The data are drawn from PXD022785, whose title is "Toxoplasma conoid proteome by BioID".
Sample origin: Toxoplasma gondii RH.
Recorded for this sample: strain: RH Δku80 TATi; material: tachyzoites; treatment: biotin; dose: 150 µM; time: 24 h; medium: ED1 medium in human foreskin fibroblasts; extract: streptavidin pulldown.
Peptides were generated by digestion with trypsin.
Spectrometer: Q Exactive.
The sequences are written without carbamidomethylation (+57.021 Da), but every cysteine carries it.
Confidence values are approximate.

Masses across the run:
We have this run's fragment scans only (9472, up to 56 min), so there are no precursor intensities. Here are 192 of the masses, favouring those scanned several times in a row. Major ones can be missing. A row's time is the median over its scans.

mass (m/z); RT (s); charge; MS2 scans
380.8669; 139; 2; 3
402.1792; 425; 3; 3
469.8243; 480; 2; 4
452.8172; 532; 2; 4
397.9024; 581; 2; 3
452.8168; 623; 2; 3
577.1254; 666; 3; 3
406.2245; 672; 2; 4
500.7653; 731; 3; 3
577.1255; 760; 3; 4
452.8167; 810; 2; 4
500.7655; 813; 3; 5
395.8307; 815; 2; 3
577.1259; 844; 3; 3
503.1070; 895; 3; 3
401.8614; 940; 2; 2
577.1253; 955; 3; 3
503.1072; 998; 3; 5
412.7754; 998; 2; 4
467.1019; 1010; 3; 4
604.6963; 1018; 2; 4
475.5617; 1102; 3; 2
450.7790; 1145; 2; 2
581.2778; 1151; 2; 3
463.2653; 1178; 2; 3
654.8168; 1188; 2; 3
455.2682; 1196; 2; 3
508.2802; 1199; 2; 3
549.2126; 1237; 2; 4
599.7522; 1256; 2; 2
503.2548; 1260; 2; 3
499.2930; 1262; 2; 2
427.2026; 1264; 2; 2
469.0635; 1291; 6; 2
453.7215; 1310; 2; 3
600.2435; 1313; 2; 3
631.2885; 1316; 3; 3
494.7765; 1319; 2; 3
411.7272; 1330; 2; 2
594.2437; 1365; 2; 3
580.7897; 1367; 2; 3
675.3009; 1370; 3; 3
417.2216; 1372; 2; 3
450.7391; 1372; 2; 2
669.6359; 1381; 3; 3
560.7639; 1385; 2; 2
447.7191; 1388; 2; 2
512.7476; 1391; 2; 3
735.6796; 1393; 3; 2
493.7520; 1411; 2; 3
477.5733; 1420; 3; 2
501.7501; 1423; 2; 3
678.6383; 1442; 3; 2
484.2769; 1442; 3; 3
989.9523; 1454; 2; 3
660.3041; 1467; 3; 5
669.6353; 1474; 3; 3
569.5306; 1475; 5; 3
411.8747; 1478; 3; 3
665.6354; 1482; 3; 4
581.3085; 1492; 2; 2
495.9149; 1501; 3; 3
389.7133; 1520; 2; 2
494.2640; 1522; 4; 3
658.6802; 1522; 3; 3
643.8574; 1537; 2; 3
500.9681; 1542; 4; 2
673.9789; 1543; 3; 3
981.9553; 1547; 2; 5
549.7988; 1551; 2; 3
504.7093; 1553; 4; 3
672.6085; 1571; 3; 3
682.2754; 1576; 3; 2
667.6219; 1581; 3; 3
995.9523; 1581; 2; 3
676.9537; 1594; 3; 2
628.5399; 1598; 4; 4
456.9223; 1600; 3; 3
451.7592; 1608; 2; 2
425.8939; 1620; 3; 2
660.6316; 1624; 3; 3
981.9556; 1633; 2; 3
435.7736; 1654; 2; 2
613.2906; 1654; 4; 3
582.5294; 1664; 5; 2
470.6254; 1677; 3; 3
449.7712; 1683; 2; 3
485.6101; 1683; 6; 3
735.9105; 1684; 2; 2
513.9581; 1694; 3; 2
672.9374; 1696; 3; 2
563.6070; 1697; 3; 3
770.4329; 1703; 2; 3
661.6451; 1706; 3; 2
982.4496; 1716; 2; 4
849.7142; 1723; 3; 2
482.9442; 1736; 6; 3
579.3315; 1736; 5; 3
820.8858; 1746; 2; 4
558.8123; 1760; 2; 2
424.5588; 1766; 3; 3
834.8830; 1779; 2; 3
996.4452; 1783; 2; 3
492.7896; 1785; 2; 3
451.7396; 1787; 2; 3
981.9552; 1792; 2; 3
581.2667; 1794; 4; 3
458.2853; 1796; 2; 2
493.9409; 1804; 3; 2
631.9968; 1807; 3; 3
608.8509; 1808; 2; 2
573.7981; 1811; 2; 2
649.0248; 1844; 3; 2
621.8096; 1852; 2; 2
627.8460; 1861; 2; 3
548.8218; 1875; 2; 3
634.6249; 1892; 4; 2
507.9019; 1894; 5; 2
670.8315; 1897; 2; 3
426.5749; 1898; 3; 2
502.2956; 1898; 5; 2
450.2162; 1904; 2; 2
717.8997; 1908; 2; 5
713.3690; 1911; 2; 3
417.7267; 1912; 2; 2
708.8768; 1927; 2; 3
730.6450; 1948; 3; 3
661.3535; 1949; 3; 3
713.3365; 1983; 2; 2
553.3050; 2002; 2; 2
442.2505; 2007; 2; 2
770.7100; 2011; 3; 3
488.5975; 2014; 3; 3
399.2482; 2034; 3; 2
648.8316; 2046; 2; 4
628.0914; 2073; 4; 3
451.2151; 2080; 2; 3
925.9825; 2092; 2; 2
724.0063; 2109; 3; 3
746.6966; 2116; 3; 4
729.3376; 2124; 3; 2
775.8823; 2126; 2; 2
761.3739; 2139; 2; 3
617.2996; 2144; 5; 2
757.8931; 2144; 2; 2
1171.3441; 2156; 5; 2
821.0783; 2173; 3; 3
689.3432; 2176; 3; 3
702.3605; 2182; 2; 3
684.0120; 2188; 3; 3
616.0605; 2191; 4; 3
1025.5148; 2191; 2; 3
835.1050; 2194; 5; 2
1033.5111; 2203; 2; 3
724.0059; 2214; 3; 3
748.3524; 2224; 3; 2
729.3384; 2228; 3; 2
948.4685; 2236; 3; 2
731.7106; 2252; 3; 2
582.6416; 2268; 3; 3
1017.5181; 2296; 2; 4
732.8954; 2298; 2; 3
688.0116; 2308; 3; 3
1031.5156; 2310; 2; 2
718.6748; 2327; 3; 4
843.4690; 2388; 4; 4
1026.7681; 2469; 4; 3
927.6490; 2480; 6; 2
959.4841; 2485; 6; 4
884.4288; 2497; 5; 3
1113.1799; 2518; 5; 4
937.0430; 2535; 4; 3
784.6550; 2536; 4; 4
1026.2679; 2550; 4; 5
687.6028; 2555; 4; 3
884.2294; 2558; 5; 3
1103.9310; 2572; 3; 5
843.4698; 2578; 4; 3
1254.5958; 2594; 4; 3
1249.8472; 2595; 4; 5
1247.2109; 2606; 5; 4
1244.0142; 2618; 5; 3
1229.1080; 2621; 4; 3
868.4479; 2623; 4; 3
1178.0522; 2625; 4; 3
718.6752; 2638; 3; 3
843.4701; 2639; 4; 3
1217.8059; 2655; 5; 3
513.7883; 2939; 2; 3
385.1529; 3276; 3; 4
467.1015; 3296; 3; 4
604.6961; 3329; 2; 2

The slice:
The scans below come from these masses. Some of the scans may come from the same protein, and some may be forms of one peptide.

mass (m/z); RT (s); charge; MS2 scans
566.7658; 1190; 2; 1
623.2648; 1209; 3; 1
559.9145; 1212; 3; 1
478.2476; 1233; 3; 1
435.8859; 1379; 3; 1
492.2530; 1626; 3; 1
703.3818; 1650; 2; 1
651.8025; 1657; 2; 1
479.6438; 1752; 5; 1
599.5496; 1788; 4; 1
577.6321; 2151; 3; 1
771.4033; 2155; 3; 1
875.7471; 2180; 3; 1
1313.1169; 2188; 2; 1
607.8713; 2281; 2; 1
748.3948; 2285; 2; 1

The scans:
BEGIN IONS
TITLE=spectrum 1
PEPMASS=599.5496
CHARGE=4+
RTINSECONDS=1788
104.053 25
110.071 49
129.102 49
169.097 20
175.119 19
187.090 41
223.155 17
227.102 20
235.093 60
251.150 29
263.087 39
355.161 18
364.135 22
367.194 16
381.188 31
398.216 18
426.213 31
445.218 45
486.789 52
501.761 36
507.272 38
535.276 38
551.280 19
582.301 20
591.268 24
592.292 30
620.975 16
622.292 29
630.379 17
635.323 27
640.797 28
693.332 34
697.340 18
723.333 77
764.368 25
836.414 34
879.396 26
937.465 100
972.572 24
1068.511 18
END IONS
Peak identities: y1 at 175.119, y4 at 507.272, y5 at 622.292, y6 at 693.332, y7 at 764.368, y8 at 879.396, y12²⁺ at 640.797, y13²⁺ at 697.340, y17³⁺ at 620.975, b2 at 251.150, b3 at 398.216, b4 at 535.276, b6²⁺ at 381.188, b7²⁺ at 445.218, b8²⁺ at 501.761, a2 at 223.155, internal-PEQ at 355.161, immonium H at 110.071
Possible sequences:
- HLFHPEQLISGKEDAAN[+0.9840]NFAR, 95%
From: Tubulin alpha chain (P10873)

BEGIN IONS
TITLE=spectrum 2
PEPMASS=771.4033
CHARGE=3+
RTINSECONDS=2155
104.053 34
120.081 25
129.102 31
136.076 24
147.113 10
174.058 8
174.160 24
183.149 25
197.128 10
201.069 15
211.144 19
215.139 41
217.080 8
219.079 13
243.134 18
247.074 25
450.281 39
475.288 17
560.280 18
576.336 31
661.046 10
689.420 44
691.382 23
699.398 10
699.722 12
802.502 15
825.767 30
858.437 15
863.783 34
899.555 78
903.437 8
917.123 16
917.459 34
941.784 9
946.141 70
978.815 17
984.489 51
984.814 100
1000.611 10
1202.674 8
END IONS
Peak identities: y1 at 147.113, y5 at 475.288, y6 at 576.336, y7 at 689.420, y8 at 802.502, y9 at 899.555, y9²⁺ at 450.281, y10 at 1000.611, y12 at 1202.674, b2 at 243.134, y1-H2O at 129.102, b7-H2O at 858.437, a2 at 215.139, immonium F at 120.081, immonium Y at 136.076
Possible sequences:
- ELLDKYNFSSDTPIITGSALK, 90%
From: Elongation factor Tu, apicoplast (tufA, Q9TMM9)

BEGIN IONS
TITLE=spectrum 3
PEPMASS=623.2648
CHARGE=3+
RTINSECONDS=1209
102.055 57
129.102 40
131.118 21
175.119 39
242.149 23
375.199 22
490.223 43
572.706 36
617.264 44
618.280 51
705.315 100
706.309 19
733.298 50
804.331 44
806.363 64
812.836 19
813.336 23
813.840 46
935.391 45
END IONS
Peak identities: y1 at 175.119, y3 at 375.199, y4 at 490.223, y6 at 705.315, y7 at 806.363, y8 at 935.391, y15²⁺ at 812.836, b6 at 618.280, b7 at 733.298, b8 at 804.331, parent-H2O³⁺ at 617.264, immonium E at 102.055, y15²⁺ isotope at 813.336
Possible sequences:
- DKESSADAEETSQDAER, 99%
From: Uncharacterized protein (BN1205_035210, V5B4Q4)

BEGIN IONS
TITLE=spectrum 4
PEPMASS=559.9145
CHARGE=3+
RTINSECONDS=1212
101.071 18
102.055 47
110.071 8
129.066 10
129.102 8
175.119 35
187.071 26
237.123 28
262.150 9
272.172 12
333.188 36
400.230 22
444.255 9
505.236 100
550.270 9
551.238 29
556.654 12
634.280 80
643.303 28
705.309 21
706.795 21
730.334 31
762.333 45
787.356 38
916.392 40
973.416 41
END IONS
Peak identities: y1 at 175.119, y2 at 262.150, y3 at 333.188, y5 at 505.236, y6 at 634.280, y7 at 705.309, y8 at 762.333, b5 at 643.303, b6 at 730.334, b7 at 787.356, b8 at 916.392, b9 at 973.416, internal-GA-CO at 101.071, internal-GA at 129.066, internal-GE at 187.071, immonium E at 102.055
Possible sequences:
- RLEEDSGEGAEGDASR, 99%
From: Chromatin remodelling complex protein SNF2L,putative (BN1205_021220, B9Q487)

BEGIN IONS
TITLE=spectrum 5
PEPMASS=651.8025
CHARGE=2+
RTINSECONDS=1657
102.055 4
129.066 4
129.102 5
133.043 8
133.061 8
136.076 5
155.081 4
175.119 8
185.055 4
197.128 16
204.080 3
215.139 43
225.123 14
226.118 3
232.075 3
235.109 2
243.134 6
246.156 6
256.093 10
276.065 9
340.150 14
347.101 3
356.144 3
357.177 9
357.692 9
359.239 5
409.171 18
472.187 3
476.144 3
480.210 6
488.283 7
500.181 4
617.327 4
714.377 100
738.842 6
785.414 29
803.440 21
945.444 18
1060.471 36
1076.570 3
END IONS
Peak identities: y1 at 175.119, y2 at 246.156, y3 at 359.239, y4 at 488.283, y5 at 617.327, y6 at 714.377, y6²⁺ at 357.692, y7 at 785.414, y8 at 945.444, y9 at 1060.471, b2 at 243.134, b2-H2O at 225.123, b3-H2O at 340.150, b4-H2O at 500.181, a1 at 102.055, a2 at 215.139, internal-CA-CO at 204.080, internal-CA at 232.075, internal-DC at 276.065, internal-DCA at 347.101, internal-PEE at 356.144, immonium C(cam) at 133.043
Possible sequences:
- EIDCAPEEIAR, 99%
From: Elongation factor Tu, apicoplast (tufA, Q9TMM9)

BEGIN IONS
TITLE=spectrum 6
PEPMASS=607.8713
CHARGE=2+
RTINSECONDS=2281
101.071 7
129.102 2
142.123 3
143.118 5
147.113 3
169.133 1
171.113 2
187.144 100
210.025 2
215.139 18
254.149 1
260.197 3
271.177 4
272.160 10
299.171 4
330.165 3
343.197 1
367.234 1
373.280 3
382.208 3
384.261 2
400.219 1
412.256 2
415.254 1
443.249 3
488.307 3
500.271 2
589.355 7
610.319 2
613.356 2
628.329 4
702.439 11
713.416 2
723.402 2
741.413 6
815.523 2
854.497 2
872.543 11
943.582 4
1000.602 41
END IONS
Peak identities: y1 at 147.113, y2 at 260.197, y3 at 373.280, y4 at 488.307, y5 at 589.355, y6 at 702.439, y7 at 815.523, y8 at 872.543, y9 at 943.582, y10 at 1000.602, b2 at 215.139, b3 at 272.160, b4 at 343.197, b5 at 400.219, y1-H2O at 129.102, b3-H2O at 254.149, b5-H2O at 382.208, a2 at 187.144, internal-IG-CO at 143.118, internal-IG at 171.113, internal-IGAG at 299.171, internal-ITD at 330.165, internal-IITD at 443.249
Possible sequences:
- TIGAGIITDIIK, 99%
From: Elongation factor Tu, apicoplast (tufA, Q9TMM9)

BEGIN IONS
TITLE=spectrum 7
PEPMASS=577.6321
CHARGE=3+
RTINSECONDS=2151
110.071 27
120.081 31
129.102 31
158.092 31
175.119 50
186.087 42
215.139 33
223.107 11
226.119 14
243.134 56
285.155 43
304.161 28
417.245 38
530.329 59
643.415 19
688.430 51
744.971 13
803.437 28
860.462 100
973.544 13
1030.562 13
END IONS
Peak identities: y1 at 175.119, y2 at 304.161, y3 at 417.245, y4 at 530.329, y5 at 643.415, y6 at 803.437, y7 at 860.462, y8 at 973.544, y9 at 1030.562, b2 at 186.087, b3 at 285.155, a2 at 158.092, internal-LE-CO at 215.139, internal-LE at 243.134
Possible sequences:
- NAVGGGTGSGLGCLLLER, 99%
From: Tubulin alpha chain (P10873)

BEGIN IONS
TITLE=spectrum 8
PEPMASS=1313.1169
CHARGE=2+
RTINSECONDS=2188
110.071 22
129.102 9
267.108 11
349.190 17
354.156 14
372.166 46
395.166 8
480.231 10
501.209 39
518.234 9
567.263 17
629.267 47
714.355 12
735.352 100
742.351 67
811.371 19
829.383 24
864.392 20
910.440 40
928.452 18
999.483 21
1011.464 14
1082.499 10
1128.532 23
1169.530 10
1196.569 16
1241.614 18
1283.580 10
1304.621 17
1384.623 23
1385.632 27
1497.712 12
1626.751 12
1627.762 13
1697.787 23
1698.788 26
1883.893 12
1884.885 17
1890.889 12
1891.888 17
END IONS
Peak identities: y3 at 349.190, y4 at 480.231, y5 at 567.263, y7 at 735.352, y8 at 864.392, y9 at 1011.464, y10 at 1082.499, y11 at 1169.530, y12 at 1283.580, y13 at 1384.623, y14 at 1497.712, y15 at 1626.751, y16 at 1697.787, y18 at 1883.893, b3 at 372.166, b4 at 501.209, b5 at 629.267, b6 at 742.351, b7 at 829.383, b8 at 928.452, b9 at 999.483, b10 at 1128.532, b11 at 1241.614, b17 at 1890.889, y1-H2O at 129.102, b3-H2O at 354.156, b7-H2O at 811.371, b8-H2O at 910.440, a6 at 714.355, internal-HE at 267.108, internal-HEQ at 395.166, immonium H at 110.071, y13 isotope at 1385.632, y15 isotope at 1627.762, y16 isotope at 1698.788, y18 isotope at 1884.885, b17 isotope at 1891.888
Possible sequences:
- AYHEQLSVAEITNSAFEPASMMAK, 99%
From: Tubulin alpha chain (P10873)

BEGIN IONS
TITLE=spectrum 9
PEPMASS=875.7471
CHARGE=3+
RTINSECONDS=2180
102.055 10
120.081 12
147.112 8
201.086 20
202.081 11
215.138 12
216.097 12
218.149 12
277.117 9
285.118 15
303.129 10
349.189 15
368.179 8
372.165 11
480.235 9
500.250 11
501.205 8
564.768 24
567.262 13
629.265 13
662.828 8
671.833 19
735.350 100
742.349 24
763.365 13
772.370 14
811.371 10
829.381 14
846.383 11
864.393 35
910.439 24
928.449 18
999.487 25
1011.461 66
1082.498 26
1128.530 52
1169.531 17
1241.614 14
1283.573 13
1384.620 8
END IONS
The same neutral mass as scan 8, in a different charge state and at about the same time. Shared peaks include that scan's y5, y7, y8, y9, y10, y11, y12 and y13.
Peak identities: y1 at 147.112, y2 at 218.149, y3 at 349.189, y5 at 567.262, y7 at 735.350, y7²⁺ at 368.179, y8 at 864.393, y9 at 1011.461, y10 at 1082.498, y11 at 1169.531, y12 at 1283.573, y13 at 1384.620, b3 at 372.165, b4 at 501.205, b5 at 629.265, b6 at 742.349, b7 at 829.381, b8 at 928.449, b9 at 999.487, b9²⁺ at 500.250, b10 at 1128.530, b10²⁺ at 564.768, b11 at 1241.614, b12²⁺ at 671.833, b14²⁺ at 772.370, y8-H2O at 846.383, b7-H2O at 811.371, b8-H2O at 910.439, b12-H2O²⁺ at 662.828, b14-H2O²⁺ at 763.365, internal-AE at 201.086, internal-NS at 202.081, internal-IT at 215.138, internal-TN at 216.097, internal-FE at 277.117, internal-TNS-H2O at 285.118, internal-TNS at 303.129, immonium E at 102.055, immonium F at 120.081
Possible sequences:
- AYHEQLSVAEITNSAFEPASMMAK, 99%
From: Tubulin alpha chain (P10873)

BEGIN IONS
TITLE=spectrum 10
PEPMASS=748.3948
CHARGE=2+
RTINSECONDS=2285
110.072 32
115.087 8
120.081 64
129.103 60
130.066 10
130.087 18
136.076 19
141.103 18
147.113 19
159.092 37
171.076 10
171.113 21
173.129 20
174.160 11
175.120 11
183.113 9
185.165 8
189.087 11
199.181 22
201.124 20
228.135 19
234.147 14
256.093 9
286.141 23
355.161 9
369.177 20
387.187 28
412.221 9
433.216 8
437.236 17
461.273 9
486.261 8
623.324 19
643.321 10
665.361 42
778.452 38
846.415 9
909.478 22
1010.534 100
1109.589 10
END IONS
Peak identities: y1 at 147.113, y2 at 234.147, y4 at 461.273, y6 at 665.361, y7 at 778.452, y8 at 909.478, y9 at 1010.534, y10 at 1109.589, b2 at 171.113, b3 at 286.141, b4 at 387.187, b5 at 486.261, y1-H2O at 129.103, y1-NH3 at 130.087, b4-H2O at 369.177, internal-TV-CO at 173.129, internal-TV-H2O at 183.113, internal-TV at 201.124, internal-NI at 228.135, immonium F at 120.081
Possible sequences:
- LGDTVTMLGFNISK, 99%
From: Elongation factor Tu, apicoplast (tufA, Q9TMM9)

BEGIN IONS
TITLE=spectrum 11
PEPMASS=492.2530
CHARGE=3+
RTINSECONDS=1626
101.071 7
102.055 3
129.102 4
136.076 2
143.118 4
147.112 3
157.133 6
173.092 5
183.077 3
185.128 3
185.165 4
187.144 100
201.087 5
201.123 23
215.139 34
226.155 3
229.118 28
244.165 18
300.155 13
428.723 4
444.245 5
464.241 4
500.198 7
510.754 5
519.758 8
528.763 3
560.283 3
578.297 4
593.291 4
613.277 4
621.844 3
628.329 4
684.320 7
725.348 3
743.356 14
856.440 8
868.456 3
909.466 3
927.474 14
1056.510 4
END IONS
Peak identities: no assignments
Possible sequences: none found

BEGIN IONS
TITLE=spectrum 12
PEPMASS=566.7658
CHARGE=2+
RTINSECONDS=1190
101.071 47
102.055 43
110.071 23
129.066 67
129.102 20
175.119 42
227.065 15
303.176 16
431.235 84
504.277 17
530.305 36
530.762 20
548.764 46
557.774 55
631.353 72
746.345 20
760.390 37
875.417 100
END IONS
Peak identities: y1 at 175.119, y2 at 303.176, y3 at 431.235, y4 at 530.305, y5 at 631.353, y6 at 760.390, y7 at 875.417, b2 at 129.066, a2 at 101.071, immonium E at 102.055
Possible sequences:
- GAEDETVQQR, 99%
From: Uncharacterized protein (BN1205_035210, V5B4Q4)

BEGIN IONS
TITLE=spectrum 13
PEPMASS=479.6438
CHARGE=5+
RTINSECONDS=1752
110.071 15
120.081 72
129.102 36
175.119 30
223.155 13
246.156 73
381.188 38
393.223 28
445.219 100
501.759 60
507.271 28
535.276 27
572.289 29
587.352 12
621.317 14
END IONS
Against scan 1, this peptide measures about 0.99 Da lighter. The peaks in common include scan 1's b4, b6²⁺, b7²⁺, b8²⁺, y1 and y4.
Peak identities: y1 at 175.119, y2 at 246.156, y3 at 393.223, y4 at 507.271, b4 at 535.276, b6²⁺ at 381.188, b7²⁺ at 445.219, b8²⁺ at 501.759, a2 at 223.155, immonium H at 110.071, immonium F at 120.081
Possible sequences:
- HLFHPEQLISGKEDAANNFAR, 90%
From: Tubulin alpha chain (P10873)

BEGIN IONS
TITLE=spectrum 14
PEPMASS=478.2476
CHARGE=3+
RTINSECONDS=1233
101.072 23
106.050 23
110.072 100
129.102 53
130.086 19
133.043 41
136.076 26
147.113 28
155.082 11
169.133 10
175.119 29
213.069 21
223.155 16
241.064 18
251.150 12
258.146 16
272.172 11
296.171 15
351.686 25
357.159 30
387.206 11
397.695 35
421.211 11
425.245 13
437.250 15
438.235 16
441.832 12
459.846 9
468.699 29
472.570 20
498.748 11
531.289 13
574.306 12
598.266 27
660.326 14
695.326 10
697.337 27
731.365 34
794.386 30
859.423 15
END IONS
Peak identities: y1 at 175.119, y4 at 531.289, y5 at 660.326, y6 at 731.365, y7 at 859.423, y8²⁺ at 498.748, b2 at 251.150, b4 at 437.250, b5 at 574.306, b6²⁺ at 351.686, b7²⁺ at 387.206, y7-H2O²⁺ at 421.211, a2 at 223.155, parent-NH3³⁺ at 472.570, immonium Q at 101.072, immonium H at 110.072
Possible sequences:
- HLSVHQAEQVER, 99%
From: Chromatin remodelling complex protein SNF2L,putative (BN1205_021220, B9Q487)

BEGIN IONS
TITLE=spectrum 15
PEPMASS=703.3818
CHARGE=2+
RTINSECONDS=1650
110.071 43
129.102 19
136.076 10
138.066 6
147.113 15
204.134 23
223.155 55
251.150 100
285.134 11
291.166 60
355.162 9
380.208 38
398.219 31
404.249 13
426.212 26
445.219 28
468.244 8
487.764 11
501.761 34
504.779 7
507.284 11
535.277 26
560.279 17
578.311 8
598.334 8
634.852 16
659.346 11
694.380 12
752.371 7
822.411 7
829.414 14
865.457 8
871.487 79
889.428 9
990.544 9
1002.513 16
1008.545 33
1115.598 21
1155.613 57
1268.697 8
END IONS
Against scan 13, the neutral mass is about 988.43 Da lighter. Recurring here: scan 13's b4, b7²⁺ and b8²⁺.
Peak identities: y1 at 147.113, y2 at 204.134, y3 at 291.166, y4 at 404.249, y8 at 871.487, y9 at 1008.545, y9²⁺ at 504.779, y10 at 1155.613, y10²⁺ at 578.311, y11 at 1268.697, y11²⁺ at 634.852, b2 at 251.150, b3 at 398.219, b4 at 535.277, b7 at 889.428, b7²⁺ at 445.219, b8 at 1002.513, b8²⁺ at 501.761, b9 at 1115.598, y1-H2O at 129.102, y9-H2O at 990.544, b3-H2O at 380.208, a2 at 223.155, a4 at 507.284, parent-H2O²⁺ at 694.380, internal-FH at 285.134, internal-PEQ at 355.162, internal-PEQL at 468.244, immonium H at 110.071
Possible sequences:
- HLFHPEQLISGK, 99%
From: Tubulin alpha chain (P10873)

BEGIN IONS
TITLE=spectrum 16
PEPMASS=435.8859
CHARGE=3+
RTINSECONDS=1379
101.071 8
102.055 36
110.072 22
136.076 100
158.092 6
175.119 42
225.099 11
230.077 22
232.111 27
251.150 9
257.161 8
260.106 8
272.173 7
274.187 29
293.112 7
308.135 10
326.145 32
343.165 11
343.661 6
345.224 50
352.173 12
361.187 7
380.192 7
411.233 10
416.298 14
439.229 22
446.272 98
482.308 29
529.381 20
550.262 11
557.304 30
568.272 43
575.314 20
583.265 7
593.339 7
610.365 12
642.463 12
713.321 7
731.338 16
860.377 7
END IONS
Peak identities: y1 at 175.119, y2 at 274.187, y3 at 345.224, y4 at 446.272, y5 at 575.314, b3 at 326.145, b4 at 439.229, b5 at 568.272, b6 at 731.338, b7 at 860.377, y1-NH3 at 158.092, y2-NH3 at 257.161, y5-H2O at 557.304, b3-H2O at 308.135, b5-H2O at 550.262, b6-H2O at 713.321, a4 at 411.233, internal-SH at 225.099, internal-HI at 251.150, internal-EY at 293.112, internal-HIE at 380.192, immonium E at 102.055, immonium H at 110.072, immonium Y at 136.076
Possible sequences:
- TSHIEYETAVR, 99%
From: Elongation factor Tu, apicoplast (tufA, Q9TMM9)

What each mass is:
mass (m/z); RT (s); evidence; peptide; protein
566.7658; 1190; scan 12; GAEDETVQQR; Uncharacterized protein (V5B4Q4)
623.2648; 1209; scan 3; DKESSADAEETSQDAER; Uncharacterized protein (V5B4Q4)
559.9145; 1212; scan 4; RLEEDSGEGAEGDASR; Chromatin remodelling complex protein SNF2L,putative (B9Q487)
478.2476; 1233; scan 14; HLSVHQAEQVER; Chromatin remodelling complex protein SNF2L,putative (B9Q487)
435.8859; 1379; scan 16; TSHIEYETAVR; tufA
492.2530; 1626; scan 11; no label; -
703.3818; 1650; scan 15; HLFHPEQLISGK; Tubulin alpha chain (P10873)
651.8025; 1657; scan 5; EIDCAPEEIAR; tufA
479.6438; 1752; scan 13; HLFHPEQLISGKEDAANNFAR; Tubulin alpha chain (P10873)
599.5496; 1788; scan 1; HLFHPEQLISGKEDAAN[+0.9840]NFAR; Tubulin alpha chain (P10873)
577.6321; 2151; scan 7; NAVGGGTGSGLGCLLLER; Tubulin alpha chain (P10873)
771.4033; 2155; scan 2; ELLDKYNFSSDTPIITGSALK; tufA
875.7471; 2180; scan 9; AYHEQLSVAEITNSAFEPASMMAK; Tubulin alpha chain (P10873)
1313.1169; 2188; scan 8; AYHEQLSVAEITNSAFEPASMMAK; Tubulin alpha chain (P10873)
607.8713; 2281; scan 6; TIGAGIITDIIK; tufA
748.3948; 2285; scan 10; LGDTVTMLGFNISK; tufA

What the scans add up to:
- Scans 1, 7, 8, 9, 13 and 15: 4 peptides of Tubulin alpha chain (P10873). These scans cover residues 85-105, 139-156 and 281-304 of its 453 residues.
- Scans 2, 5, 6, 10 and 16: 5 peptides of Elongation factor Tu, apicoplast (tufA, Q9TMM9). These scans cover residues 49-59, 65-75, 156-176, 241-254 and 390-401 of its 401 residues.
- Scans 3 and 12: 2 peptides of Uncharacterized protein (BN1205_035210, V5B4Q4). These scans cover residues 124-133 and 189-205 of its 1046 residues.
- Scans 4 and 14: 2 peptides of Chromatin remodelling complex protein SNF2L,putative (BN1205_021220, B9Q487). These scans cover residues 165-180 and 924-935 of its 1551 residues.